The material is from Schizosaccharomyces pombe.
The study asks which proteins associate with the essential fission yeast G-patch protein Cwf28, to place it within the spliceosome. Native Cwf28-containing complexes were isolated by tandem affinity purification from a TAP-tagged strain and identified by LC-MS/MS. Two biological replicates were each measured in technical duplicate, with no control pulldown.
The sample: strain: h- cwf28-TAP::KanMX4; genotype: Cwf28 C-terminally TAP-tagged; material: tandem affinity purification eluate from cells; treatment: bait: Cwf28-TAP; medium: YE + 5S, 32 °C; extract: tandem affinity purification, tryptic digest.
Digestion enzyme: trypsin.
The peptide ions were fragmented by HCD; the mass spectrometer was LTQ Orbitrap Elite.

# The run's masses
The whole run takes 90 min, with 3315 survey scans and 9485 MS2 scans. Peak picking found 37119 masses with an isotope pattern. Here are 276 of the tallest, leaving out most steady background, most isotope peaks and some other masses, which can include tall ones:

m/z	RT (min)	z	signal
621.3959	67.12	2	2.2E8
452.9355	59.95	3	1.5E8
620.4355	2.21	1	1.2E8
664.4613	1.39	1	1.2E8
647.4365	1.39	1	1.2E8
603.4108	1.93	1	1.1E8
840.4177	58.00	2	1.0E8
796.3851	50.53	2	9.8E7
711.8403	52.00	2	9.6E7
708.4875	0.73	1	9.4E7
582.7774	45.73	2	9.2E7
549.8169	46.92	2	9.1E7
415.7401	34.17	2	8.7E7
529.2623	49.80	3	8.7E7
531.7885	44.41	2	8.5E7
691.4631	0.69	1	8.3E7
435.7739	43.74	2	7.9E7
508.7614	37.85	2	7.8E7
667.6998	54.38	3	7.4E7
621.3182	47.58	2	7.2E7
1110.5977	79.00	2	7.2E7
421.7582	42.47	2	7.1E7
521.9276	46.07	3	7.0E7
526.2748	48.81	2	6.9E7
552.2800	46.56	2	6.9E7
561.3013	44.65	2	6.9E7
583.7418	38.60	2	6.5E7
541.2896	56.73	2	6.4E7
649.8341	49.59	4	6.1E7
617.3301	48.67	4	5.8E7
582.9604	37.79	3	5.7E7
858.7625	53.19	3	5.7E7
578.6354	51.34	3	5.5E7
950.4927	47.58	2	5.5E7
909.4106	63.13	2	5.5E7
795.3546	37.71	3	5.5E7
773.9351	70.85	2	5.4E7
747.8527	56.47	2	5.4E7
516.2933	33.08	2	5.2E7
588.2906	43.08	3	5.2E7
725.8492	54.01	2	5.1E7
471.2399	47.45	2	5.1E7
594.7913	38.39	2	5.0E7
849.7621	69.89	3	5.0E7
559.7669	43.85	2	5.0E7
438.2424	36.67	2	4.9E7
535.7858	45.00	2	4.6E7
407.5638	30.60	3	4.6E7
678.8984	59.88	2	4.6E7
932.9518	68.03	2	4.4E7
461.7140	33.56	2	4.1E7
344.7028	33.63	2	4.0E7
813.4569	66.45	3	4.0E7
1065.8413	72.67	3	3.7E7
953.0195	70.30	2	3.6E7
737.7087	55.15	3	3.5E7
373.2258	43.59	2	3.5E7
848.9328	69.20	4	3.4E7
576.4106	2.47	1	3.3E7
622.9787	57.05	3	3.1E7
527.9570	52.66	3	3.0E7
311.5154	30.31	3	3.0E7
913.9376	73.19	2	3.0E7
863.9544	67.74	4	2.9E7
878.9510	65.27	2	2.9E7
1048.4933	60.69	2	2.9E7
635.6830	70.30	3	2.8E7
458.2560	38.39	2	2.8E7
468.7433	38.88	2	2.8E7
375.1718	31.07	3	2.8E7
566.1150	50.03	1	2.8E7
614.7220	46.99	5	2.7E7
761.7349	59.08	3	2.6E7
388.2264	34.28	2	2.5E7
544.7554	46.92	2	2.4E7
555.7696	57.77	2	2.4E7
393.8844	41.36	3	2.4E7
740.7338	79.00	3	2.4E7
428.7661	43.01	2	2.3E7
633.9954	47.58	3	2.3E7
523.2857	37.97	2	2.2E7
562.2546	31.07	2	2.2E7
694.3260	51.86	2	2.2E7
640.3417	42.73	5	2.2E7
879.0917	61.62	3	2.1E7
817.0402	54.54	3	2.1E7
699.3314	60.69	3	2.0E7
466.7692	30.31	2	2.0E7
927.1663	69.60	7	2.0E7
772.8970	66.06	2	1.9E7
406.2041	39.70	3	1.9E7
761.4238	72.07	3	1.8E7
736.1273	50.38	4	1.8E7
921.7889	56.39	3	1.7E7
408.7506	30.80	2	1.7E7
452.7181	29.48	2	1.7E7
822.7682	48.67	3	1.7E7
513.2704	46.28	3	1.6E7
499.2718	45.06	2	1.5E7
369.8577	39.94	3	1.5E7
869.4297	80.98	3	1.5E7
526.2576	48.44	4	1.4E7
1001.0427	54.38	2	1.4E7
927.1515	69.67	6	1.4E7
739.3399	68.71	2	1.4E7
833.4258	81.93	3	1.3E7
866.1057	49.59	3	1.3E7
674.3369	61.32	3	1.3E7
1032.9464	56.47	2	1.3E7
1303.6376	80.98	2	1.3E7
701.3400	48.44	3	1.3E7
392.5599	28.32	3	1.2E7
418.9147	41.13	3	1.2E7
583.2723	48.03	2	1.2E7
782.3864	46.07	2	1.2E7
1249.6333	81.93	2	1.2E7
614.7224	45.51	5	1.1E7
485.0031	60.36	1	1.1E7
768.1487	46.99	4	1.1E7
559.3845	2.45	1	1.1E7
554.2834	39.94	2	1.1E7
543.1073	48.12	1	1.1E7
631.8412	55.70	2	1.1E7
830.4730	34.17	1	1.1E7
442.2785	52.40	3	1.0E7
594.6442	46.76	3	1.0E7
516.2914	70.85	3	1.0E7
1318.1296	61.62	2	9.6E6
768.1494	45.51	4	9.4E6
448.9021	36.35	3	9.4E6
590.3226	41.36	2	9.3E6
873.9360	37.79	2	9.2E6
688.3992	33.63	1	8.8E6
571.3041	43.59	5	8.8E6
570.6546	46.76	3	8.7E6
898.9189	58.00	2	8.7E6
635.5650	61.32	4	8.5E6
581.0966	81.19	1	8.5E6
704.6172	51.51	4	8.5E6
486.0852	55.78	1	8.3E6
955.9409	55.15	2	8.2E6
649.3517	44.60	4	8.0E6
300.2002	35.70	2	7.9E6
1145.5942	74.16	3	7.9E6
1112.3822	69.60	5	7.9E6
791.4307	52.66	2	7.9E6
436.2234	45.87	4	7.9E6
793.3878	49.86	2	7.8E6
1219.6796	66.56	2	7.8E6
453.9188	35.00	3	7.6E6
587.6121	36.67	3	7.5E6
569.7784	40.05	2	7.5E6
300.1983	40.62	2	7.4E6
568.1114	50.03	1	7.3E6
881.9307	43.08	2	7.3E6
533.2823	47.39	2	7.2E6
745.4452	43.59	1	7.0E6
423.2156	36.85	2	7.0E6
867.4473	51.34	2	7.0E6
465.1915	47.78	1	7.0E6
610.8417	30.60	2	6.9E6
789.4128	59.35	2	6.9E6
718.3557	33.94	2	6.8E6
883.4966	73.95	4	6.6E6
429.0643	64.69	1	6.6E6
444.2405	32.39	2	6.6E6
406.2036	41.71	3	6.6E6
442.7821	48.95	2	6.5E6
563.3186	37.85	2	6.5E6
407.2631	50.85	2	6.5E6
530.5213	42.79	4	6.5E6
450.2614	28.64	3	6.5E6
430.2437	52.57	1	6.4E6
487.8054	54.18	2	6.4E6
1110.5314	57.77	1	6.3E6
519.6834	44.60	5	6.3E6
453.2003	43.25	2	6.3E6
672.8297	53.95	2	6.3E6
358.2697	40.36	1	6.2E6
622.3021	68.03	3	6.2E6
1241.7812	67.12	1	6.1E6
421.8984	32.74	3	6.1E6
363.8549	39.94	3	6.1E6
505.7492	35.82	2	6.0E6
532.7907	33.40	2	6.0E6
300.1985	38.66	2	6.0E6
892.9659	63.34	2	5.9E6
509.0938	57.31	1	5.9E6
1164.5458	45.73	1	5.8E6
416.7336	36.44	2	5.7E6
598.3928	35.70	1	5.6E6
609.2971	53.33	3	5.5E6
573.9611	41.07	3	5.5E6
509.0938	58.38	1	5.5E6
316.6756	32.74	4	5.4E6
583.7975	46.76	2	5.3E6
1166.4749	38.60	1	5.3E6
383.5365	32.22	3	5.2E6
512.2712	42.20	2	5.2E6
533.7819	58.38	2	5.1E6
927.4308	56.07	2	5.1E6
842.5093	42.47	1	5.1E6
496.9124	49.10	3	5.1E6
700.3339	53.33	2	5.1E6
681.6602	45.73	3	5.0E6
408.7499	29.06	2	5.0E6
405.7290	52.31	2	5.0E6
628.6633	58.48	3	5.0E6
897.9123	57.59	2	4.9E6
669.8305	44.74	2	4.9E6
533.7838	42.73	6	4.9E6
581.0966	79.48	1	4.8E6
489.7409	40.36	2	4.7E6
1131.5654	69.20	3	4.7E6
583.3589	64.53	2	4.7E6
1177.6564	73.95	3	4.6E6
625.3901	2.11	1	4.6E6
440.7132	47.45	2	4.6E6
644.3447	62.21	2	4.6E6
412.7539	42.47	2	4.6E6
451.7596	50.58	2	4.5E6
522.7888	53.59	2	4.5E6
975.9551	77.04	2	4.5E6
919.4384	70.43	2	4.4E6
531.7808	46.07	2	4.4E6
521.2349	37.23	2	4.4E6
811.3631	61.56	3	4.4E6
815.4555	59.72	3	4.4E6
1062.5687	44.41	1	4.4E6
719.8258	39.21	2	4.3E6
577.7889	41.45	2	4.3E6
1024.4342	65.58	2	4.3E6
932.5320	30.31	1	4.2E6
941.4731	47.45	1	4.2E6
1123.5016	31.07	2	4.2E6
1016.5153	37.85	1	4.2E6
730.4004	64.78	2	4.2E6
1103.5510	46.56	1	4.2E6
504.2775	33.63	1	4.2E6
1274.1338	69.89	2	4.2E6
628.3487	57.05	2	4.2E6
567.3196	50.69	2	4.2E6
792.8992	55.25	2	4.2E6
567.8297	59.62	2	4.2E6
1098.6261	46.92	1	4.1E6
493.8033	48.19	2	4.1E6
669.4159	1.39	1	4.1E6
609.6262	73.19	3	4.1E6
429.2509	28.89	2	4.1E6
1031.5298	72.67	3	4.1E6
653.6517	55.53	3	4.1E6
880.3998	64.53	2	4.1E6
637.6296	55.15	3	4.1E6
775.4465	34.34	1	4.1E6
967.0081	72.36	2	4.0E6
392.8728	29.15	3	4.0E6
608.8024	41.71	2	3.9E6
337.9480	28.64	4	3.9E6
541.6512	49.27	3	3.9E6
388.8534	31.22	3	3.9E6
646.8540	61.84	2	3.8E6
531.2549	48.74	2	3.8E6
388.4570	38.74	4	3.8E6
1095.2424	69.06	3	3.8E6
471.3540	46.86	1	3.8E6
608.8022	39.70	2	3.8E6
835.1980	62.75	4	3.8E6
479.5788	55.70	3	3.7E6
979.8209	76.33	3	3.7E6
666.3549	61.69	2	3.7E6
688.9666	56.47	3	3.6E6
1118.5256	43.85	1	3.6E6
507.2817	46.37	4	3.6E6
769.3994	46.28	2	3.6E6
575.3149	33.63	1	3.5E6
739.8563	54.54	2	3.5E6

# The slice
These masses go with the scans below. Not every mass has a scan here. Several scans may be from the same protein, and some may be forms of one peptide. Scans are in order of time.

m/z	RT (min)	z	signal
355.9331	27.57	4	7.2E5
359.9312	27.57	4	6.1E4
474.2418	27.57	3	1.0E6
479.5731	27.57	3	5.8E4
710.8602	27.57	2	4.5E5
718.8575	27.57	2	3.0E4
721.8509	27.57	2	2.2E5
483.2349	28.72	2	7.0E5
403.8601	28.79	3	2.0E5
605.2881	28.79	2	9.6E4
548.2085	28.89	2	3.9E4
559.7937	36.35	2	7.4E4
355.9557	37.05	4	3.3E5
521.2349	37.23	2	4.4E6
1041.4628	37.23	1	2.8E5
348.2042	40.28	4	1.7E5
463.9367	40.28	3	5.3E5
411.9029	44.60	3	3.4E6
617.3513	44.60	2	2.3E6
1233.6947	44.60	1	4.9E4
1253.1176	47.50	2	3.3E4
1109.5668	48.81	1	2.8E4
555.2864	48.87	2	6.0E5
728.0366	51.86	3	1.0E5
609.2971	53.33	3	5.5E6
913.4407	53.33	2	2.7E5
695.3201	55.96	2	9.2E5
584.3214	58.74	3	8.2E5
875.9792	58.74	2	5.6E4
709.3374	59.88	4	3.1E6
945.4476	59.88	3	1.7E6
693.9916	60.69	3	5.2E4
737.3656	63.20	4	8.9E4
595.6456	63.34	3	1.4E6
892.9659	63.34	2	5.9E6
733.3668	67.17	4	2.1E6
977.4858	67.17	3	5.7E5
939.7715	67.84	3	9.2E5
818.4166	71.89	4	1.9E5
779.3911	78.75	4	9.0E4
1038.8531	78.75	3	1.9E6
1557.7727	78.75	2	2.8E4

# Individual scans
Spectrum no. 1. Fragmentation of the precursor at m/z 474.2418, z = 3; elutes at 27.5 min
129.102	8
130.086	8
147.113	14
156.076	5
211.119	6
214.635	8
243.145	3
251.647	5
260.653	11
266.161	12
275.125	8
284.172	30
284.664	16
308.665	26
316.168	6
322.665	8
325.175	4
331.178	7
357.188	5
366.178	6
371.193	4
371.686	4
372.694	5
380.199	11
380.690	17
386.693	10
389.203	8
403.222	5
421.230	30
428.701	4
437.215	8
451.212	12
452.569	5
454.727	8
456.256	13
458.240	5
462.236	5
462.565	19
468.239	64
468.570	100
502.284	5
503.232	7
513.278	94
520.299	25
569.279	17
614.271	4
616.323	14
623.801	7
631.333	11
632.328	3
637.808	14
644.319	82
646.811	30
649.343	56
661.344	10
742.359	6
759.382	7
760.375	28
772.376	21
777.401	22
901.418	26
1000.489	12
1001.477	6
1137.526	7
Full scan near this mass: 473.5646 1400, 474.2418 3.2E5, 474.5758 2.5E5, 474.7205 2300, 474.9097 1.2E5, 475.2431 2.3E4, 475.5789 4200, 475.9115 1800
Assignment: AREVGMQEVHHK [high, 99%]
Fragment matches:
- y1-H2O, 129.102
- y1-NH3, 130.086
- y1, 147.113
- y3++, 211.119
- y4++, 260.653
- y2-H2O, 266.161
- int HH, 275.125
- y2, 284.172
- y5-H2O++, 316.168
- b6++, 322.665
- y5++, 325.175
- b3, 357.188
- int EVH, 366.178
- y6-H2O++, 380.199
- y6-NH3++, 380.690
- b7++, 386.693
- y6++, 389.203
- y3-H2O, 403.222
- y3, 421.230
- b8++, 451.212
- y7++, 454.727
- b4, 456.256
- parent-H2O+++, 468.239
- parent-NH3+++, 468.570
- int EVHH, 503.232
- b5, 513.278
- y4, 520.299
- b10++, 569.279
- a6, 616.323
- y5-H2O, 631.333
- b11++, 637.808
- b6, 644.319
- y5, 649.343
- y6-H2O, 759.382
- y6-NH3, 760.375
- b7, 772.376
- y6, 777.401
- b8, 901.418
- b9, 1000.489

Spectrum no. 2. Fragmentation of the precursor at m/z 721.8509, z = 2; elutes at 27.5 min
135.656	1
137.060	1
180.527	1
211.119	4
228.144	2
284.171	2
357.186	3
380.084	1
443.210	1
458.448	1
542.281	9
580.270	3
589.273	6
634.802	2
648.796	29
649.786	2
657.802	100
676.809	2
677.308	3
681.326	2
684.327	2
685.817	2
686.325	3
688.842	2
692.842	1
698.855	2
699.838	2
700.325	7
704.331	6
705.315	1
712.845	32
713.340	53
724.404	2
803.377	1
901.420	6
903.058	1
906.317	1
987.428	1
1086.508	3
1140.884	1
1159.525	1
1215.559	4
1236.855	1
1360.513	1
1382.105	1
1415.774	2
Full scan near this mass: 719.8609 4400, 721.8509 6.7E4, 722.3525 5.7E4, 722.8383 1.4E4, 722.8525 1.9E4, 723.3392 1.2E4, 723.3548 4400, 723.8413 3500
Assignment: none found

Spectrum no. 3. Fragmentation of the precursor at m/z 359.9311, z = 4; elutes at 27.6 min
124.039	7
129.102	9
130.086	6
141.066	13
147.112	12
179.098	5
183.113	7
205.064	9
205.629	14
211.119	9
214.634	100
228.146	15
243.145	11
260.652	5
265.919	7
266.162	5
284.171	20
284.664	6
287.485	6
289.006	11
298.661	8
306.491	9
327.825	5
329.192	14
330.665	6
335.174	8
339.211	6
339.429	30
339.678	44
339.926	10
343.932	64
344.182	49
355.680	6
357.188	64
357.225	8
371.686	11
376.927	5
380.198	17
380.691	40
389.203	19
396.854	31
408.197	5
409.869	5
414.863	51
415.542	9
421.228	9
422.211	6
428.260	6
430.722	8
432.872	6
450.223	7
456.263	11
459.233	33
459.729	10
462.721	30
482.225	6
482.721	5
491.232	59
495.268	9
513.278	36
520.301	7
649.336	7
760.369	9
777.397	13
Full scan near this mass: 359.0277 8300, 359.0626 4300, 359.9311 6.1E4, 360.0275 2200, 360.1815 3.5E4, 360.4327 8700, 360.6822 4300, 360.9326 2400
Relative to scan 1, the neutral mass is about 15.99 Da heavier. Recurring here: that scan's y2, y3, y3++, y4, y4++, y5, y6 and y6++. Shifted by that mass, divided by the ion's charge: that scan's b6++ to 330.665, y7++ to 462.721.
Assignment: AREVGM[Oxidation]QEVHHK [high, 99%]
Fragment matches:
- y1-H2O, 129.102
- y1-NH3, 130.086
- y1, 147.112
- b3++, 179.098
- int GM[Oxidation], 205.064
- y3++, 211.119
- b2, 228.146
- y4++, 260.652
- y2-H2O, 266.162
- y2, 284.171
- y8+++, 327.825
- a3, 329.192
- b6++, 330.665
- parent-CH4SO++++, 343.932
- parent-CH4SO++++ M+1, 344.182
- parent-NH3++++, 355.680
- b3, 357.188
- y6-H2O++, 380.198
- y6-NH3++, 380.691
- y6++, 389.203
- y3, 421.228
- a4, 428.260
- y7-CH4SO++, 430.722
- b4, 456.263
- y8-CH4SO++, 459.233
- y7++, 462.721
- y8-H2O++, 482.225
- y8-NH3++, 482.721
- y8++, 491.232
- b5-H2O, 495.268
- b5, 513.278
- y4, 520.301
- y5, 649.336
- y6-NH3, 760.369
- y6, 777.397

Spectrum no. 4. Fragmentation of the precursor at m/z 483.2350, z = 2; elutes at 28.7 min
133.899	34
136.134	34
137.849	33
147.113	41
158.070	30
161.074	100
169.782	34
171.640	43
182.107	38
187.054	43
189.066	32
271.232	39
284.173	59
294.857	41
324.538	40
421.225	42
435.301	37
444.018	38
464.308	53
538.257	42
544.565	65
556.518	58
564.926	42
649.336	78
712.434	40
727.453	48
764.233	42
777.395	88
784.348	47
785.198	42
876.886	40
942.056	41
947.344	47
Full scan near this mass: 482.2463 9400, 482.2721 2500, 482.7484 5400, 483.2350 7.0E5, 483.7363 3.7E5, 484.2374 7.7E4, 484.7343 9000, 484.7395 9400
Relative to scan 1, the neutral mass is about 455.25 Da lighter. Recurring here: scan 1's y1, y2, y3, y5 and y6. Moved by the same mass: scan 1's b6 to 189.066 (b2 here).
Assignment: GMQEVHHK [high, 98%]
Fragment matches:
- y1, 147.113
- a2, 161.074
- b2, 189.066
- y2, 284.173
- y3, 421.225
- y5, 649.336
- y6, 777.395

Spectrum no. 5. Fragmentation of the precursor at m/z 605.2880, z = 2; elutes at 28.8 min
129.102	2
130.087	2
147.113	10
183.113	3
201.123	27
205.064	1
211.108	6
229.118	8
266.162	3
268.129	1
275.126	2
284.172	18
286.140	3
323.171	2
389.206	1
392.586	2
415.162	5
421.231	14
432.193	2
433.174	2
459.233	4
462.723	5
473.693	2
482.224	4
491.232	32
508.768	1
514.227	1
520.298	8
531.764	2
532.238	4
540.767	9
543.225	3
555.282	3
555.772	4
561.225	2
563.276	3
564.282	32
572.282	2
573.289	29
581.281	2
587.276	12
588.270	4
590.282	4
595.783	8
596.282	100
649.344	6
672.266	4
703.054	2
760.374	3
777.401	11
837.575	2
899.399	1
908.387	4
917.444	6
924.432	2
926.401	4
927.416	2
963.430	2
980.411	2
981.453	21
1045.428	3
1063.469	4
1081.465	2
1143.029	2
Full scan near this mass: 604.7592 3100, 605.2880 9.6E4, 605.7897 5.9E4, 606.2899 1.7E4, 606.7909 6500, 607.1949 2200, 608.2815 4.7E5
Against scan 3, this peptide measures about 227.13 Da lighter. Shared peaks include that scan's y2, y3, y4, y5, y6, y6++, y7++ and y8++. Moved by the same mass: scan 3's b5 to 286.140 (b3 here).
Assignment: EVGM[Oxidation]QEVHHK [high, 99%]
Fragment matches:
- y1-H2O, 129.102
- y1-NH3, 130.087
- y1, 147.113
- a2, 201.123
- int GM[Oxidation], 205.064
- b2-H2O, 211.108
- b2, 229.118
- y2-H2O, 266.162
- b3-H2O, 268.129
- int HH, 275.126
- y2, 284.172
- b3, 286.140
- y6++, 389.206
- b4-H2O, 415.162
- y3, 421.231
- int VGM[Oxidation]Q, 432.193
- b4, 433.174
- y8-CH4SO++, 459.233
- y7++, 462.723
- y8-H2O++, 482.224
- y8++, 491.232
- y9-CH4SO++, 508.768
- y4, 520.298
- y9-H2O++, 531.764
- b9++, 532.238
- y9++, 540.767
- b5-H2O, 543.225
- b5, 561.225
- parent-CH4SO++, 573.289
- parent-H2O++, 596.282
- y5, 649.344
- b6-H2O, 672.266
- y6-NH3, 760.374
- y6, 777.401
- b8-H2O, 908.387
- y7, 924.432
- b8, 926.401
- y8, 981.453
- b9, 1063.469

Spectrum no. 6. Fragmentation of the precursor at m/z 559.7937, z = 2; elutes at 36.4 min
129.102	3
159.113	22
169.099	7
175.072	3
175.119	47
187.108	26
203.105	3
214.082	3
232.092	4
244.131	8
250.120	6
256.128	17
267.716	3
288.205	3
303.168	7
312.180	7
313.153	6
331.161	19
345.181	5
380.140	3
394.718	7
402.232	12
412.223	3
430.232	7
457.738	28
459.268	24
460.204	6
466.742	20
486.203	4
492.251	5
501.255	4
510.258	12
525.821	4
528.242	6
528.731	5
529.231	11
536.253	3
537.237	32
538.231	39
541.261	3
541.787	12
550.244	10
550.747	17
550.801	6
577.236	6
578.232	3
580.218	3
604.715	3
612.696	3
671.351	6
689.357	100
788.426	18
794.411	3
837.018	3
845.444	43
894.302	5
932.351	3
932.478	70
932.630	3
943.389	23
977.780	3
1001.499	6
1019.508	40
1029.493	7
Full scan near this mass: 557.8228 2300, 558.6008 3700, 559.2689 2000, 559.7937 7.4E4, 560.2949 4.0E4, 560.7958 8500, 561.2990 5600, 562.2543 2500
Assignment: VSSGVETGNLR [high, 99%]
Fragment matches:
- a2, 159.113
- b2-H2O, 169.099
- int SS, 175.072
- y1, 175.119
- b2, 187.108
- int SSG-H2O, 214.082
- int SSG, 232.092
- int SGV, 244.131
- b3-H2O, 256.128
- y2, 288.205
- a4, 303.168
- b4-H2O, 313.153
- b4, 331.161
- y6++, 345.181
- y7++, 394.718
- a5, 402.232
- b5-H2O, 412.223
- b5, 430.232
- y9-H2O++, 457.738
- y4, 459.268
- y9++, 466.742
- y10-H2O++, 501.255
- y10++, 510.258
- b6-H2O, 541.261
- y6-H2O, 671.351
- y6, 689.357
- y7, 788.426
- y8, 845.444
- y9, 932.478
- y10-H2O, 1001.499
- y10, 1019.508

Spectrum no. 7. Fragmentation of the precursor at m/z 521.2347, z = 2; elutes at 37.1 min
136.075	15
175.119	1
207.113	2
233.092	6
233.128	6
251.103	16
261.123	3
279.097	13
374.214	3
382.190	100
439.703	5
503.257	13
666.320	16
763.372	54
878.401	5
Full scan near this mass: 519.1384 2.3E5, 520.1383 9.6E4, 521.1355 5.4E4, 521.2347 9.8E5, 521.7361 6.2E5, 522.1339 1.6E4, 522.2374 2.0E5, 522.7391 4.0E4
Assignment: YDPYEQAR [high, 99%]
Fragment matches:
- Imm-Y, 136.075
- y1, 175.119
- int PY-CO, 233.128
- a2, 251.103
- int PY, 261.123
- b2, 279.097
- y3, 374.214
- y6++, 382.190
- y7++, 439.703
- y4, 503.257
- y5, 666.320
- y6, 763.372
- y7, 878.401

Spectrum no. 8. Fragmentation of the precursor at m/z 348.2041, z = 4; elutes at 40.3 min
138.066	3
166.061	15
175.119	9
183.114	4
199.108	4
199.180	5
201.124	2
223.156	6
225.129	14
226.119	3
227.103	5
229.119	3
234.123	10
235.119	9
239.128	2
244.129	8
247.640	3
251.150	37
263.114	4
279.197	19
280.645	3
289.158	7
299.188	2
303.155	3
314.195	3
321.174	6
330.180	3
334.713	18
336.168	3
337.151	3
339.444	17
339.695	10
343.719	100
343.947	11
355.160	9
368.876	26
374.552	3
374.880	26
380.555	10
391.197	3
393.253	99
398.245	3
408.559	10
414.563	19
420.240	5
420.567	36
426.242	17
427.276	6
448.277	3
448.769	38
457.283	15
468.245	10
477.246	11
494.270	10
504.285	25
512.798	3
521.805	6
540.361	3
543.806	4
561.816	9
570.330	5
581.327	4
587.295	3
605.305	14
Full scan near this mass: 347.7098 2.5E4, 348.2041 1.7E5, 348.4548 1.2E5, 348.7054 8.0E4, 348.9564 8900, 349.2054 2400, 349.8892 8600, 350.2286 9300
Assignment: IHPEQVELLRR [high, 99%]
Fragment matches:
- y1, 175.119
- int PE-CO, 199.108
- int VE-CO, 201.124
- a2, 223.156
- int PE, 227.103
- int VE, 229.119
- int HP, 235.119
- b4++, 239.128
- b2, 251.150
- y4++, 279.197
- b5++, 303.155
- y2-NH3, 314.195
- y5-H2O++, 334.713
- int PEQ-H2O, 337.151
- y5++, 343.719
- parent-NH3++++, 343.947
- int PEQ, 355.160
- y9+++, 380.555
- y6++, 393.253
- y10+++, 426.242
- y3-NH3, 427.276
- y7-H2O++, 448.277
- y7-NH3++, 448.769
- y7++, 457.283
- b4, 477.246
- y8-H2O++, 512.798
- y8++, 521.805
- y4-NH3, 540.361
- y9-NH3++, 561.816
- y9++, 570.330
- b5-H2O, 587.295
- b5, 605.305

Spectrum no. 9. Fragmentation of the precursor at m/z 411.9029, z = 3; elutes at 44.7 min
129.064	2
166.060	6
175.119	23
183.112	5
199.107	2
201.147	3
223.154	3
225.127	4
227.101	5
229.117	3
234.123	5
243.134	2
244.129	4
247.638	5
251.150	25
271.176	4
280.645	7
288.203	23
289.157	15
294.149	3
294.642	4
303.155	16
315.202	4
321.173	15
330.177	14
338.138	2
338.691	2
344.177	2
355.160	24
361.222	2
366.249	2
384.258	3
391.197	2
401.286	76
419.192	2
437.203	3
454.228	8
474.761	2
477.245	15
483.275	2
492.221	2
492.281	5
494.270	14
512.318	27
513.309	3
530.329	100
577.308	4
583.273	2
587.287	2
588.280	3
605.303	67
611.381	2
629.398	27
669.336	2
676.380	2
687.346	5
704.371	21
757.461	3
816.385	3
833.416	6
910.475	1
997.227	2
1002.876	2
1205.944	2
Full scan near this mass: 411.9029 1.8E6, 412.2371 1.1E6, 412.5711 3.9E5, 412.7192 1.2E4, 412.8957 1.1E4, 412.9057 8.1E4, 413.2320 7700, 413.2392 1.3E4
Relative to scan 8, the neutral mass is about 156.10 Da lighter. The peaks in common include scan 8's b2, b4, b5, b5++ and y1. Shifted by that mass, divided by the ion's charge: scan 8's y4++ to 201.147 (y3++ here), y6++ to 315.202 (y5++ here), y9++ to 492.281 (y8++ here).
Assignment: IHPEQVELLR [high, 99%]
Fragment matches:
- y1, 175.119
- int PE-CO, 199.107
- y3++, 201.147
- a2, 223.154
- int PE, 227.101
- int VE, 229.117
- int EL, 243.134
- b2, 251.150
- y2-NH3, 271.176
- y2, 288.203
- b5-H2O++, 294.149
- b5-NH3++, 294.642
- b5++, 303.155
- y5++, 315.202
- b6-NH3++, 344.177
- int PEQ, 355.160
- y3-NH3, 384.258
- y3, 401.286
- int PEQV, 454.228
- b4, 477.245
- y8-H2O++, 483.275
- int HPEQ, 492.221
- y8++, 492.281
- y4-H2O, 512.318
- y4, 530.329
- a5, 577.308
- int PEQVE, 583.273
- b5-H2O, 587.287
- b5-NH3, 588.280
- b5, 605.303
- y5-H2O, 611.381
- y5, 629.398
- a6, 676.380
- b6-NH3, 687.346
- b6, 704.371
- y6, 757.461
- b7-NH3, 816.385
- b7, 833.416

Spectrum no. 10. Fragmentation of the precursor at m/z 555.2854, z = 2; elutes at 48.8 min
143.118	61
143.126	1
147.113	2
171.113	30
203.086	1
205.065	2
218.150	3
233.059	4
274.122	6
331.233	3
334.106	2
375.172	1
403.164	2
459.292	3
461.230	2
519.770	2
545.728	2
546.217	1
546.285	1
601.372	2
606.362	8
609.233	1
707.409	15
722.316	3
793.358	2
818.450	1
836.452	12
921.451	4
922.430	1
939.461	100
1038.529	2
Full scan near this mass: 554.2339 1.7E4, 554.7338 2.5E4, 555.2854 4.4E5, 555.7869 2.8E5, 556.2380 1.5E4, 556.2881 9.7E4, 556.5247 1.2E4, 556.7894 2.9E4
Assignment: AVCETFQLAK [high, 99%]
Fragment matches:
- a2, 143.118
- y1, 147.113
- b2, 171.113
- int VC, 203.086
- int CE-CO, 205.065
- y2, 218.150
- int CE, 233.059
- b3, 274.122
- y3, 331.233
- int CET, 334.106
- a4, 375.172
- b4, 403.164
- y4, 459.292
- y8-H2O++, 461.230
- y9++, 519.770
- parent-H2O++, 546.285
- y5, 606.362
- y6, 707.409
- y7, 836.452
- y8-H2O, 921.451
- y8-NH3, 922.430
- y8, 939.461
- y9, 1038.529

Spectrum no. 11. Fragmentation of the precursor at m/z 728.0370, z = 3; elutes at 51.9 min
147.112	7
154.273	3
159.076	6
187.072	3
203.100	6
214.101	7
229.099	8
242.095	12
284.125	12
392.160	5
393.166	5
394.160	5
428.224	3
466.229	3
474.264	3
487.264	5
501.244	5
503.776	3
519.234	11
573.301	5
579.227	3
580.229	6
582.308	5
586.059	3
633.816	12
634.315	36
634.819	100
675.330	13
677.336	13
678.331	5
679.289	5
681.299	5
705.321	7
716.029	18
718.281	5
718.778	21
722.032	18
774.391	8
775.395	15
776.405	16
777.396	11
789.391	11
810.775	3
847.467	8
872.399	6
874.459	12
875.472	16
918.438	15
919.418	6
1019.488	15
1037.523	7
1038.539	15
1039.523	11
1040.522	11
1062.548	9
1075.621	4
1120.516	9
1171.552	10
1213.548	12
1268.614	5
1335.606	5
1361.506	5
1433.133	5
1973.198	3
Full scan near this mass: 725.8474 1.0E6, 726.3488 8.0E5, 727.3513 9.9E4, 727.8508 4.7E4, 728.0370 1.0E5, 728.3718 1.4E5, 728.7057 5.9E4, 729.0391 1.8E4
Assignment: IANLHNALSGATTEDLDEAVK [fairly high, 85%]
Fragment matches:
- y1, 147.112
- b10-H2O++, 487.264
- y9-H2O++, 501.244
- b12-H2O++, 573.301
- b12++, 582.308
- parent-H2O+++, 722.032
- y7, 789.391
- b8, 847.467
- y8, 918.438
- y9, 1019.488
- b11, 1062.548
- y10, 1120.516
- y13, 1335.606

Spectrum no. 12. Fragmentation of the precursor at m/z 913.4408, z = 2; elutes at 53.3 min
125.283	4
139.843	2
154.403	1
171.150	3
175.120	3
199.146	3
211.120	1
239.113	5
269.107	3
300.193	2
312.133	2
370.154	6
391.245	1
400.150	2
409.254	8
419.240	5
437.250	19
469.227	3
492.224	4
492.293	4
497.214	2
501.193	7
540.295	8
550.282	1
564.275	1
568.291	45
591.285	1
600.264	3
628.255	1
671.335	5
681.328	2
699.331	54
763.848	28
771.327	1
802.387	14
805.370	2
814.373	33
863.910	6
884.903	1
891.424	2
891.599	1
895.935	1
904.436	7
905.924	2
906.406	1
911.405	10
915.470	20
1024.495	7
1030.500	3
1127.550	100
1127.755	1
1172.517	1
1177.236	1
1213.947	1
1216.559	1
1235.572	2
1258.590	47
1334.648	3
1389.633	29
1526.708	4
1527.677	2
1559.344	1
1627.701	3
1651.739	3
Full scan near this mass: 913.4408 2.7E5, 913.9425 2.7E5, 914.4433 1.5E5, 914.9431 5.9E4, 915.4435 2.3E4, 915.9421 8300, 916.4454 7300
Assignment: VVTHMMPDLPNVGMER [high, 99%]
Fragment matches:
- a2, 171.150
- y1, 175.120
- b2, 199.146
- int TH-CO, 211.120
- int TH, 239.113
- int HM, 269.107
- b3, 300.193
- int THM, 370.154
- int HMM, 400.150
- a4, 409.254
- b4-H2O, 419.240
- b4, 437.250
- y4, 492.224
- int THMM, 501.193
- a5, 540.295
- b5-H2O, 550.282
- y10++, 564.275
- b5, 568.291
- y5, 591.285
- a6, 671.335
- b6-H2O, 681.328
- b6, 699.331
- y13++, 763.848
- y7, 802.387
- y14-H2O++, 805.370
- y14++, 814.373
- y15++, 863.910
- parent-H2O++, 904.436
- b8, 911.405
- y8, 915.470
- b9, 1024.495
- y9, 1030.500
- y10, 1127.550
- y11, 1258.590
- b12, 1334.648
- y12, 1389.633

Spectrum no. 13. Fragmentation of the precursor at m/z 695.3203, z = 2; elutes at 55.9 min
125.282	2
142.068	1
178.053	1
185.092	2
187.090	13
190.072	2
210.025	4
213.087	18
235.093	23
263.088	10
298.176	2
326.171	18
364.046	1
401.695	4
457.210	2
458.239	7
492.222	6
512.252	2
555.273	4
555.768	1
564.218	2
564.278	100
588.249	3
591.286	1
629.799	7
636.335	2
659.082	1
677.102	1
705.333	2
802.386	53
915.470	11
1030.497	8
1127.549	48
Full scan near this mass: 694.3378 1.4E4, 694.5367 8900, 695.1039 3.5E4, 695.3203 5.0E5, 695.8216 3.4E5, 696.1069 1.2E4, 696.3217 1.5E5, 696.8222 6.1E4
Against scan 12, the neutral mass is about 436.24 Da lighter. Shared peaks include scan 12's y4, y5, y7, y8, y9, y10 and y10++. Moved by the same mass: scan 12's b6 to 263.088 (b2 here), b9 to 588.249 (b5 here).
Assignment: MMPDLPNVGMER [high, 99%]
Fragment matches:
- int PD-CO, 185.092
- int PD, 213.087
- a2, 235.093
- b2, 263.088
- int PDL, 326.171
- y7++, 401.695
- int MPDL, 457.210
- y8++, 458.239
- y4, 492.222
- y10-H2O++, 555.273
- y10-NH3++, 555.768
- y10++, 564.278
- b5, 588.249
- y5, 591.286
- y11++, 629.799
- int PDLPNV, 636.335
- y6, 705.333
- y7, 802.386
- y8, 915.470
- y9, 1030.497
- y10, 1127.549

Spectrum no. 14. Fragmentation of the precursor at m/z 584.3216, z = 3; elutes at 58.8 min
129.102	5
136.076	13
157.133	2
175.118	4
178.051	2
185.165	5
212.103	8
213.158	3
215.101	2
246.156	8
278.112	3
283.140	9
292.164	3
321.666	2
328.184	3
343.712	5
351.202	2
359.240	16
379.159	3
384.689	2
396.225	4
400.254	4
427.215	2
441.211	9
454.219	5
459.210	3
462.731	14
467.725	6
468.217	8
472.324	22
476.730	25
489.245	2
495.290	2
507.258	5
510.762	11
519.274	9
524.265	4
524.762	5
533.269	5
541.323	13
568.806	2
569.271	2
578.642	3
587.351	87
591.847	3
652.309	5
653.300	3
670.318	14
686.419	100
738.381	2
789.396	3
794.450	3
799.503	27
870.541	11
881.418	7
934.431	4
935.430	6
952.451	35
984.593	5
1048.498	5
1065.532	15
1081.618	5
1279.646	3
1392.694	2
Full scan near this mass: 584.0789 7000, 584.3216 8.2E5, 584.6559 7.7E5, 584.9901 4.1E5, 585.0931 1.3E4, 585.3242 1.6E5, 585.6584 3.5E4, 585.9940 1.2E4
Assignment: YKNYTPNALVDLIAR [high, 99%]
Fragment matches:
- Imm-Y, 136.076
- y1, 175.118
- int LV-CO, 185.165
- int PN, 212.103
- int LV, 213.158
- int VD, 215.101
- y2, 246.156
- int NY, 278.112
- int PNA, 283.140
- b2, 292.164
- int LVD, 328.184
- y6++, 343.712
- y3, 359.240
- int NYT, 379.159
- int PNAL, 396.225
- y7++, 400.254
- b7++, 441.211
- b8-H2O++, 467.725
- b8-NH3++, 468.217
- y4, 472.324
- b8++, 476.730
- int PNALV, 495.290
- int KNYT, 507.258
- b9-H2O++, 524.265
- b9-NH3++, 524.762
- b9++, 533.269
- y10++, 541.323
- b4, 569.271
- parent-NH3+++, 578.642
- y5, 587.351
- y11++, 591.847
- b5-H2O, 652.309
- b5-NH3, 653.300
- b5, 670.318
- y6, 686.419
- y14++, 794.450
- y7, 799.503
- y8, 870.541
- b7, 881.418
- b8-H2O, 934.431
- b8-NH3, 935.430
- b8, 952.451
- y9, 984.593
- b9-NH3, 1048.498
- b9, 1065.532
- y10, 1081.618
- b11, 1279.646
- b12, 1392.694

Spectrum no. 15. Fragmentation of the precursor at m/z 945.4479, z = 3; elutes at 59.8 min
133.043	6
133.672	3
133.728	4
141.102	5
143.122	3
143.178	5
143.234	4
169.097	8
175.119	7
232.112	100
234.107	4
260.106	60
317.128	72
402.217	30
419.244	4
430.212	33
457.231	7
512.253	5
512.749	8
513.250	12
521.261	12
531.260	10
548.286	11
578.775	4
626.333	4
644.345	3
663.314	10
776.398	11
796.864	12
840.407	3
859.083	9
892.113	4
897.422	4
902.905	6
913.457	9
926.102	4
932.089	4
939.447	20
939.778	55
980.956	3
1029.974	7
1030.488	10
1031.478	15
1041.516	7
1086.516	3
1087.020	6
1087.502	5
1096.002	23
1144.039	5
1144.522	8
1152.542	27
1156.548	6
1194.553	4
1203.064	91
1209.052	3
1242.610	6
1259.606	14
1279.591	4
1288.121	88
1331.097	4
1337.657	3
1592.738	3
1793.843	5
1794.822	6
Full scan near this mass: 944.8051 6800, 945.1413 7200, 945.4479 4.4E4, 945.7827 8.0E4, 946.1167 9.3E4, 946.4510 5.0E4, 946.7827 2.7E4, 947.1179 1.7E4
Assignment: C[Carbamidomethyl]VGITIETRPDYC[Carbamidomethyl]LDQHLDEMLR [high, 99%]
Fragment matches:
- a1, 133.043
- y1, 175.119
- a2, 232.112
- b2, 260.106
- b3, 317.128
- y3-NH3, 402.217
- y3, 419.244
- b4, 430.212
- y7++, 457.231
- y8-H2O++, 512.253
- y8-NH3++, 512.749
- b5-H2O, 513.250
- y8++, 521.261
- b5, 531.260
- y4, 548.286
- y9++, 578.775
- b6-H2O, 626.333
- b6, 644.345
- y5, 663.314
- y6, 776.398
- y12++, 796.864
- y21+++, 859.083
- b15++, 897.422
- y14++, 902.905
- y7, 913.457
- parent-H2O+++, 939.447
- parent-NH3+++, 939.778
- y15++, 980.956
- b17++, 1029.974
- y16++, 1031.478
- y8, 1041.516
- b18++, 1086.516
- b18++ M+1, 1087.020
- y17++, 1096.002
- b19++, 1144.039
- y18++, 1152.542
- y9, 1156.548
- y19-NH3++, 1194.553
- y19++, 1203.064
- b11, 1242.610
- y20++, 1259.606
- y21++, 1288.121
- y22++, 1337.657

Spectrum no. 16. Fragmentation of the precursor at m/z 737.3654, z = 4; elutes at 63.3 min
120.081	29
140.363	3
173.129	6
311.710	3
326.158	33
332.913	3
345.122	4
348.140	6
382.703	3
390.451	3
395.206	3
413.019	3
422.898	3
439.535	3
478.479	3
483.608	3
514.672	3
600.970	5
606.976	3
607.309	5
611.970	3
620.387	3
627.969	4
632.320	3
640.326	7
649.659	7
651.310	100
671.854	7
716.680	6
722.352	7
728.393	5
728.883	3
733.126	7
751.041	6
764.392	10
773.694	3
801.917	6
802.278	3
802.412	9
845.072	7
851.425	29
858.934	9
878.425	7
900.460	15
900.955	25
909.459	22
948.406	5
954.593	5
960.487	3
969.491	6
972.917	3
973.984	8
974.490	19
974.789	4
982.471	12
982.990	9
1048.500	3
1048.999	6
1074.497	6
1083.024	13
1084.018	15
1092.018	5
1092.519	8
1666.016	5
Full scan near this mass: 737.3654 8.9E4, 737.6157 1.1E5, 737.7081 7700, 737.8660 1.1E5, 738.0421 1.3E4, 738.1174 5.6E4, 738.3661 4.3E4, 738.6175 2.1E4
Assignment: SLGHTVDKVEYIIM[Oxidation]GGTFMSLPESYR [fairly high, 90%]
Fragment matches:
- Imm-F, 120.081
- a2, 173.129
- y5++, 326.158
- y6++, 382.703
- b4, 395.206
- y5, 651.310
- b12++, 671.854
- b13++, 728.393
- y6, 764.392
- b14++, 801.917
- b14++ M+1, 802.412
- y7, 851.425
- b16++, 858.934
- b17-H2O++, 900.460
- b17-NH3++, 900.955
- b17++, 909.459
- b18-H2O++, 973.984
- b18-NH3++, 974.490
- y8, 982.471
- b18++, 982.990
- b19++, 1048.500
- b19++ M+1, 1048.999
- b20-H2O++, 1083.024
- b20++, 1092.018
- b20++ M+1, 1092.519

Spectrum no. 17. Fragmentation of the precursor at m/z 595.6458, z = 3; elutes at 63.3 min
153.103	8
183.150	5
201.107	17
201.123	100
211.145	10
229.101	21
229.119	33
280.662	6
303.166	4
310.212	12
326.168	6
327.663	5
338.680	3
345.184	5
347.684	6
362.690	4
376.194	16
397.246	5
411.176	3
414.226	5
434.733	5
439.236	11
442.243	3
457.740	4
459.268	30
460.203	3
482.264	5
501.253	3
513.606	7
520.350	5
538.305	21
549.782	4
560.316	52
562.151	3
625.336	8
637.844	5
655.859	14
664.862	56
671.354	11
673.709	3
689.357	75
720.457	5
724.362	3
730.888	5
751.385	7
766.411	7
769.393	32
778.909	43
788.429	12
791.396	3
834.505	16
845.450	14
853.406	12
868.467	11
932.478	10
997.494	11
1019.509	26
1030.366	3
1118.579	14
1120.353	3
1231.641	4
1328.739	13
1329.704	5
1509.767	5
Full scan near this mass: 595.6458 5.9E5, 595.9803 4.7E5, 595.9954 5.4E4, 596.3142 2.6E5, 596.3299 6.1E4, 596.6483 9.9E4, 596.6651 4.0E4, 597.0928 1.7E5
Against scan 6, the neutral mass is about 666.34 Da heavier. Recurring here: that scan's y4, y6, y6++, y7, y8, y9 and y10. Moved by the same mass: that scan's b4 to 997.494 (b10 here).
Assignment: DIPMPLVSSGVETGNLR [high, 99%]
Fragment matches:
- int IP-CO, 183.150
- int PM-CO, 201.107
- a2, 201.123
- int IP, 211.145
- int PM, 229.101
- b2, 229.119
- y5++, 280.662
- int PLV, 310.212
- b3, 326.168
- y6++, 345.184
- int PLVS, 397.246
- y8-H2O++, 414.226
- int IPMP, 439.236
- y4-NH3, 442.243
- y9-H2O++, 457.740
- y4, 459.268
- y10-H2O++, 501.253
- int PMPLV, 538.305
- y5, 560.316
- int PMPLVS, 625.336
- y13-H2O++, 655.859
- y13++, 664.862
- y6-H2O, 671.354
- y6, 689.357
- b7, 766.411
- y15++, 778.909
- y7, 788.429
- y8, 845.450
- y9, 932.478
- b10, 997.494
- y10, 1019.509
- y11, 1118.579
- y12, 1231.641
- y13, 1328.739

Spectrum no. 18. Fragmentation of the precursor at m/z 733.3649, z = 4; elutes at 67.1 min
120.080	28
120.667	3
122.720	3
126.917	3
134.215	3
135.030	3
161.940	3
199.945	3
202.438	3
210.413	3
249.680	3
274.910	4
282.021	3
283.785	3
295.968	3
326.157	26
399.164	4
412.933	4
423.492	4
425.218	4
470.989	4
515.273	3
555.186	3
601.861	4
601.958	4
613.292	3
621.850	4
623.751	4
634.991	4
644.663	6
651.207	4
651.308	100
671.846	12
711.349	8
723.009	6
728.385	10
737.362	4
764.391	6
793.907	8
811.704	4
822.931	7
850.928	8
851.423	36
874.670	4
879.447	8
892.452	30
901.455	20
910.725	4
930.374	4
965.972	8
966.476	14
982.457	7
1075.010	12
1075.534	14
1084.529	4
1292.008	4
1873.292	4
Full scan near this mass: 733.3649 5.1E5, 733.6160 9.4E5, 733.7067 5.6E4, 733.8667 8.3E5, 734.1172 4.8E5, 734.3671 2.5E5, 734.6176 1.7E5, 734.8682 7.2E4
Relative to scan 16, this peptide measures about 16.00 Da lighter. Recurring here: that scan's b12++, b13++, y5, y5++, y6, y7 and y8. Shifted by that mass, divided by the ion's charge: that scan's b14++ to 793.907, b16++ to 850.928, b17++ to 901.455.
Assignment: SLGHTVDKVEYIIMGGTFMSLPESYR [fairly high, 90%]
Fragment matches:
- Imm-F, 120.080
- y5++, 326.157
- y3, 425.218
- y5, 651.308
- b12++, 671.846
- b20+++, 723.009
- b13++, 728.385
- y6, 764.391
- b14++, 793.907
- b16++, 850.928
- y7, 851.423
- b17-H2O++, 892.452
- b17++, 901.455
- b18-H2O++, 965.972
- b18-NH3++, 966.476
- y8, 982.457
- b20-H2O++, 1075.010
- b20-NH3++, 1075.534

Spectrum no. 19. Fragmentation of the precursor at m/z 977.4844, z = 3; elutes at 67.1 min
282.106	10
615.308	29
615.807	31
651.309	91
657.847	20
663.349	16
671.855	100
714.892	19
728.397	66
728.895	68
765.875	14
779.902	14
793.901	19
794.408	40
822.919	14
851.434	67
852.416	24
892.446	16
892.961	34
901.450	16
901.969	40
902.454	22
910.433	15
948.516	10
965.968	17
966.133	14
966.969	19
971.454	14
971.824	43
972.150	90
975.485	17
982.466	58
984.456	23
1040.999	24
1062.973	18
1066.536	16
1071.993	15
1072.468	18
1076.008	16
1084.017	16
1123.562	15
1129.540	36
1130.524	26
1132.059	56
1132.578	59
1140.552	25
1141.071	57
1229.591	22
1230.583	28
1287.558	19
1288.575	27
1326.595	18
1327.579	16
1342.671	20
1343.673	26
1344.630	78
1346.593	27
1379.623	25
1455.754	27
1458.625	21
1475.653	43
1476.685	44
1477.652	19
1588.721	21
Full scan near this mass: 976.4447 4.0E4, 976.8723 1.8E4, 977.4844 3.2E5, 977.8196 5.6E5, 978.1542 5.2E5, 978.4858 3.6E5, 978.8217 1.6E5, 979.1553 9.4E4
Same neutral mass as scan 18, at another charge and at about the same time. The peaks in common include that scan's b12++, b13++, b14++, b17++, y5, y7 and y8.
Assignment: SLGHTVDKVEYIIMGGTFMSLPESYR [fairly high, 90%]
Fragment matches:
- b11++, 615.308
- y10++, 615.807
- y5, 651.309
- b12-NH3++, 663.349
- b12++, 671.855
- b13++, 728.397
- b13++ M+1, 728.895
- b14++, 793.901
- y7, 851.434
- b17-H2O++, 892.446
- b17-NH3++, 892.961
- b17++, 901.450
- parent-NH3+++, 971.824
- parent-NH3+++ M+1, 972.150
- y8, 982.466
- b10, 1066.536
- b20++, 1084.017
- y9, 1129.540
- b21-NH3++, 1132.059
- b21++, 1140.552
- y10, 1230.583
- y12-H2O, 1326.595
- y12-NH3, 1327.579
- y12, 1344.630
- y13-NH3, 1458.625
- y13, 1475.653
- y14, 1588.721

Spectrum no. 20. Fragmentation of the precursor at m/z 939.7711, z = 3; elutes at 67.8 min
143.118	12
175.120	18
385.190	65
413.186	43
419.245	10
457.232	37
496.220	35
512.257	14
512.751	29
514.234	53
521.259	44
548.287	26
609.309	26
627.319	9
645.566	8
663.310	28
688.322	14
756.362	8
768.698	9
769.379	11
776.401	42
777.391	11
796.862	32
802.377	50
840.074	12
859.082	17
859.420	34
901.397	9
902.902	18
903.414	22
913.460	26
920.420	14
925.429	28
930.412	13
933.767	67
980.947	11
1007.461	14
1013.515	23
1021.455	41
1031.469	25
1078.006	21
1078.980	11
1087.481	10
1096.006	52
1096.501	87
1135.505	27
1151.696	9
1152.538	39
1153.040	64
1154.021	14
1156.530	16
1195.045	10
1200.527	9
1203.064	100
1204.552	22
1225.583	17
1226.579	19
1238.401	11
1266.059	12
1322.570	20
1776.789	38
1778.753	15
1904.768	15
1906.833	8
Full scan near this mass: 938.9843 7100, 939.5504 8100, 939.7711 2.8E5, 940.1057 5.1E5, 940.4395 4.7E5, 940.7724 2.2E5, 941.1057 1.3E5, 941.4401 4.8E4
Relative to scan 15, the neutral mass is about 17.03 Da lighter. The peaks in common include that scan's y12++, y14++, y15++, y16++, y17++, y18++, y19++ and y21+++. Moved by the same mass, divided by the ion's charge: scan 15's b4 to 413.186, b5 to 514.234, b6 to 627.319, b11 to 1225.583, b17++ to 1021.455.
Assignment: C[Pyro-carbamidomethyl]VGITIETRPDYC[Carbamidomethyl]LDQHLDEMLR [medium, 70%]
Fragment matches:
- y1, 175.120
- a4, 385.190
- b4, 413.186
- y3, 419.245
- y7++, 457.232
- b5-H2O, 496.220
- y8-H2O++, 512.257
- y8-NH3++, 512.751
- b5, 514.234
- y8++, 521.259
- y4, 548.287
- b6-H2O, 609.309
- b6, 627.319
- y5, 663.310
- b7, 756.362
- y6, 776.401
- y12++, 796.862
- y20+++, 840.074
- y21+++, 859.082
- y21+++ M+1, 859.420
- y14++, 902.902
- y7, 913.460
- parent-H2O+++, 933.767
- y15++, 980.947
- b9, 1013.515
- b17++, 1021.455
- y16++, 1031.469
- b18++, 1078.006
- y17-NH3++, 1087.481
- y17++, 1096.006
- y17++ M+1, 1096.501
- b19++, 1135.505
- y18++, 1152.538
- y18++ M+1, 1153.040
- y9, 1156.530
- y19++, 1203.064
- b11, 1225.583
- b11 M+1, 1226.579
- b15, 1776.789

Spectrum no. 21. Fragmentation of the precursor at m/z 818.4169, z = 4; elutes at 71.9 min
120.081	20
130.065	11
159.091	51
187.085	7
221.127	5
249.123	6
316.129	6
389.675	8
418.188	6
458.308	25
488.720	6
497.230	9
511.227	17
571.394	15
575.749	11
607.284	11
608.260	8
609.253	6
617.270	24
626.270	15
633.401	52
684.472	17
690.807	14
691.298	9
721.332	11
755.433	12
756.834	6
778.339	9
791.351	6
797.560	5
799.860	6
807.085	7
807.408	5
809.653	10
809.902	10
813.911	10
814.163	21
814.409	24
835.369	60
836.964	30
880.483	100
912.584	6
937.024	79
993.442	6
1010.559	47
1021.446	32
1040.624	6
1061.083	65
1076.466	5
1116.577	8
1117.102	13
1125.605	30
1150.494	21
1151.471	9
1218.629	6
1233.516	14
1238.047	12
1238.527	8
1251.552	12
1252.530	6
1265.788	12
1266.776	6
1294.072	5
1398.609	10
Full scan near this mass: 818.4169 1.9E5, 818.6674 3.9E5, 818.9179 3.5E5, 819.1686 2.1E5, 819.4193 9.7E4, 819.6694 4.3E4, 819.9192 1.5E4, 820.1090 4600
Assignment: RDYTANGGWETFLSYEDPKQDILIGLLR [high, 99%]
Fragment matches:
- Imm-F, 120.081
- Imm-W, 159.091
- int TF-CO, 221.127
- int TF, 249.123
- int WE, 316.129
- b7++, 389.675
- b8++, 418.188
- y4, 458.308
- b9++, 511.227
- y5, 571.394
- b10++, 575.749
- b5, 607.284
- b11-H2O++, 617.270
- b11++, 626.270
- y11++, 633.401
- y6, 684.472
- b12-H2O++, 690.807
- b12-NH3++, 691.298
- b6, 721.332
- y13++, 755.433
- b7, 778.339
- b14-NH3++, 791.351
- y7, 797.560
- b14++, 799.860
- parent-H2O++++, 813.911
- parent-NH3++++, 814.163
- parent-NH3++++ M+1, 814.409
- b8, 835.369
- y14++, 836.964
- y15++, 880.483
- y8, 912.584
- y16++, 937.024
- y17++, 1010.559
- b9, 1021.446
- y18++, 1061.083
- y19-NH3++, 1117.102
- y19++, 1125.605
- b10, 1150.494
- y20++, 1218.629
- b11-H2O, 1233.516
- b11, 1251.552
- y11, 1265.788
- b22++, 1294.072
- b12, 1398.609

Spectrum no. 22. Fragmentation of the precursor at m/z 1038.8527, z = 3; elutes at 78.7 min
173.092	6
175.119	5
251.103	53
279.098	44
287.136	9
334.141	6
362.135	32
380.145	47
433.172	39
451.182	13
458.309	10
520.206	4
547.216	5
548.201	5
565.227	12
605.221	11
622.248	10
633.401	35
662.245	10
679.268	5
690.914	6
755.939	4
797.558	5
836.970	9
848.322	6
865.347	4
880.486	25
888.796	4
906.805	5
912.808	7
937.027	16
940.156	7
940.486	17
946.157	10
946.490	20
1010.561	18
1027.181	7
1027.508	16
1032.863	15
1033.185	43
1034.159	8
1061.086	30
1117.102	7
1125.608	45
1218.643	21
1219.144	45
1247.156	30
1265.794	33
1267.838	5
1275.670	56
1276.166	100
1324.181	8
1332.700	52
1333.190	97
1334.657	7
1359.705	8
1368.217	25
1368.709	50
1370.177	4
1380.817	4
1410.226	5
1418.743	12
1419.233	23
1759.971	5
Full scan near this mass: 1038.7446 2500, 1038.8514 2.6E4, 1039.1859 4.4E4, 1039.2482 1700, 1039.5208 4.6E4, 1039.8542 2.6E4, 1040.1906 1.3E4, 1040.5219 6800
Relative to scan 21, the neutral mass is about 156.10 Da lighter. The peaks in common include scan 21's y11++, y14++, y15++, y16++, y17++, y18++, y19++ and y20++. Moved by the same mass: scan 21's b5 to 451.182 (b4 here), b6 to 565.227 (b5 here), b7 to 622.248 (b6 here), b8 to 679.268 (b7 here), b9 to 865.347 (b8 here).
Assignment: DYTANGGWETFLSYEDPKQDILIGLLR [high, 99%]
Fragment matches:
- int TA, 173.092
- y1, 175.119
- a2, 251.103
- b2, 279.098
- int TAN, 287.136
- b3-H2O, 362.135
- b3, 380.145
- b4-H2O, 433.172
- b4, 451.182
- y4, 458.309
- b5-H2O, 547.216
- b5-NH3, 548.201
- b5, 565.227
- b6-NH3, 605.221
- b6, 622.248
- y11++, 633.401
- b7-NH3, 662.245
- b7, 679.268
- y12++, 690.914
- y7, 797.558
- y14++, 836.970
- b8-NH3, 848.322
- b8, 865.347
- y15++, 880.486
- y16++, 937.027
- y25+++, 946.157
- y25+++ M+1, 946.490
- y17++, 1010.561
- parent-NH3+++, 1033.185
- y18++, 1061.086
- y19-NH3++, 1117.102
- y19++, 1125.608
- y20++, 1218.643
- y20++ M+1, 1219.144
- y21++, 1247.156
- y11, 1265.794
- y22++, 1275.670
- y22++ M+1, 1276.166
- y23-NH3++, 1324.181
- y23++, 1332.700
- y24-NH3++, 1359.705
- y24++, 1368.217
- y24++ M+1, 1368.709
- y12, 1380.817
- y25-NH3++, 1410.226
- y25++, 1418.743
- y25++ M+1, 1419.233
- y15, 1759.971

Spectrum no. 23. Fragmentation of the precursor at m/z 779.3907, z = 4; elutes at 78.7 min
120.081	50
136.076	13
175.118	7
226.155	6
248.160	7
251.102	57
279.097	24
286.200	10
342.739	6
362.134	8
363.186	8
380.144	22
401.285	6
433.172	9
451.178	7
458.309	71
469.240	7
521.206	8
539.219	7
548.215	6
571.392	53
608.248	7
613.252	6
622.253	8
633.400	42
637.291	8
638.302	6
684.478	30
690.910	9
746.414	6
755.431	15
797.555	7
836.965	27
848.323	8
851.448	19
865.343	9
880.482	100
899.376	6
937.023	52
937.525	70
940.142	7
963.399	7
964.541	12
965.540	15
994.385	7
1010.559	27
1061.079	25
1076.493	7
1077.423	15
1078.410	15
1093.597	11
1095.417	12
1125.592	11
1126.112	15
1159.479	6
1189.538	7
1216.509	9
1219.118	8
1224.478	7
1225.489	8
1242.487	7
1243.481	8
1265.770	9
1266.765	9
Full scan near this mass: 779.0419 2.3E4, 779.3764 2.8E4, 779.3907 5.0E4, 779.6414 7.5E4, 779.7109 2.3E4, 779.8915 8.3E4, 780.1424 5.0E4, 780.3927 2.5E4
Same neutral mass as scan 22, in a different charge state and at about the same time. Shared peaks include scan 22's y11++, y12++, y14++, y15++, y16++, y17++, y18++ and y19++.
Assignment: DYTANGGWETFLSYEDPKQDILIGLLR [high, 99%]
Fragment matches:
- Imm-F, 120.081
- Imm-Y, 136.076
- y1, 175.118
- int PK, 226.155
- a2, 251.102
- b2, 279.097
- y5++, 286.200
- y6++, 342.739
- b3-H2O, 362.134
- b3, 380.144
- y3, 401.285
- b4-H2O, 433.172
- b4, 451.178
- y4, 458.309
- int DPKQ, 469.240
- y5, 571.392
- b6, 622.253
- y11++, 633.400
- y6, 684.478
- y12++, 690.910
- y13++, 755.431
- y7, 797.555
- y14++, 836.965
- b8-NH3, 848.323
- b8, 865.343
- y15++, 880.482
- y16++, 937.023
- y16++ M+1, 937.525
- b9, 994.385
- y17++, 1010.559
- y18++, 1061.079
- b10-H2O, 1077.423
- b10-NH3, 1078.410
- b10, 1095.417
- y19++, 1125.592
- b20++, 1159.479
- b11-H2O, 1224.478
- b11-NH3, 1225.489
- b11, 1242.487
- b11 M+1, 1243.481
- y11, 1265.770
- y11 M+1, 1266.765

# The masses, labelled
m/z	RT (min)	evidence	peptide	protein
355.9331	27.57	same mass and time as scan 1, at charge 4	AREVGMQEVHHK	elp3
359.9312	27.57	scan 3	AREVGM[Oxidation]QEVHHK	elp3
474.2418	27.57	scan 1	AREVGMQEVHHK	elp3
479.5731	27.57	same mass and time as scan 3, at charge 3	AREVGM[Oxidation]QEVHHK	elp3
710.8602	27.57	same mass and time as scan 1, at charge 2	AREVGMQEVHHK	elp3
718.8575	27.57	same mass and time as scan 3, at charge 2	AREVGM[Oxidation]QEVHHK	elp3
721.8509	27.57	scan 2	unassigned	-
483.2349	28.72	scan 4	GMQEVHHK	elp3
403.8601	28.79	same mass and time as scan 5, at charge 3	EVGM[Oxidation]QEVHHK	elp3
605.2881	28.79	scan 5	EVGM[Oxidation]QEVHHK	elp3
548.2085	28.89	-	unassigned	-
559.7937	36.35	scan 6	VSSGVETGNLR	elp3
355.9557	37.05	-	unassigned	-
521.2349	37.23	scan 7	YDPYEQAR	elp3
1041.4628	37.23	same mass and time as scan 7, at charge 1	YDPYEQAR	elp3
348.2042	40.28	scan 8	IHPEQVELLRR	elp3
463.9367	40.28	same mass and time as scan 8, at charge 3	IHPEQVELLRR	elp3
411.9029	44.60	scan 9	IHPEQVELLR	elp3
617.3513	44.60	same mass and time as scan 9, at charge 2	IHPEQVELLR	elp3
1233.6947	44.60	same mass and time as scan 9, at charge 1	IHPEQVELLR	elp3
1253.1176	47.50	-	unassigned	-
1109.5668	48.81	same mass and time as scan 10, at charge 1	AVCETFQLAK	elp3
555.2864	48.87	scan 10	AVCETFQLAK	elp3
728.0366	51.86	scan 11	IANLHNALSGATTEDLDEAVK	elp3
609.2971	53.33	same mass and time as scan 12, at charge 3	VVTHMMPDLPNVGMER	elp3
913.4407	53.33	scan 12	VVTHMMPDLPNVGMER	elp3
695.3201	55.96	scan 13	MMPDLPNVGMER	elp3
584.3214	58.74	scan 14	YKNYTPNALVDLIAR	elp3
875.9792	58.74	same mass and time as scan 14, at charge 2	YKNYTPNALVDLIAR	elp3
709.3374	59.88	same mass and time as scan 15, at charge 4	C[Carbamidomethyl]VGITIETRPDYC[Carbamidomethyl]LDQHLDEMLR	elp3
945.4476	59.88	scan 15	C[Carbamidomethyl]VGITIETRPDYC[Carbamidomethyl]LDQHLDEMLR	elp3
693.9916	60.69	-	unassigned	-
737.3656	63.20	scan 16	SLGHTVDKVEYIIM[Oxidation]GGTFMSLPESYR	elp3
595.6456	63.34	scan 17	DIPMPLVSSGVETGNLR	elp3
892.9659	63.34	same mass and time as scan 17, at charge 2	DIPMPLVSSGVETGNLR	elp3
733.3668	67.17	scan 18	SLGHTVDKVEYIIMGGTFMSLPESYR	elp3
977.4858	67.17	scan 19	SLGHTVDKVEYIIMGGTFMSLPESYR	elp3
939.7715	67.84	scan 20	C[Pyro-carbamidomethyl]VGITIETRPDYC[Carbamidomethyl]LDQHLDEMLR (uncertain)	elp3, if the peptide is right
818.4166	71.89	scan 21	RDYTANGGWETFLSYEDPKQDILIGLLR	elp3
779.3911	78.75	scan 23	DYTANGGWETFLSYEDPKQDILIGLLR	elp3
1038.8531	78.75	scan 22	DYTANGGWETFLSYEDPKQDILIGLLR	elp3
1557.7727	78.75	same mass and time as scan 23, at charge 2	DYTANGGWETFLSYEDPKQDILIGLLR	elp3

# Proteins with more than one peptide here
- Scans 1, 3, 4, 5, 6, 7, 8, 9, 10, 11, 12, 13, 14, 15, 16, 17, 18, 19, 21, 22 and 23: 17 peptides of Elongator complex protein 3 (elp3, O14023). These scans cover residues 139-146, 154-179, 183-203, 212-234, 263-272, 278-293, 334-348, 365-381 and 400-449 of its 544 residues. Scan 20 may belong here too.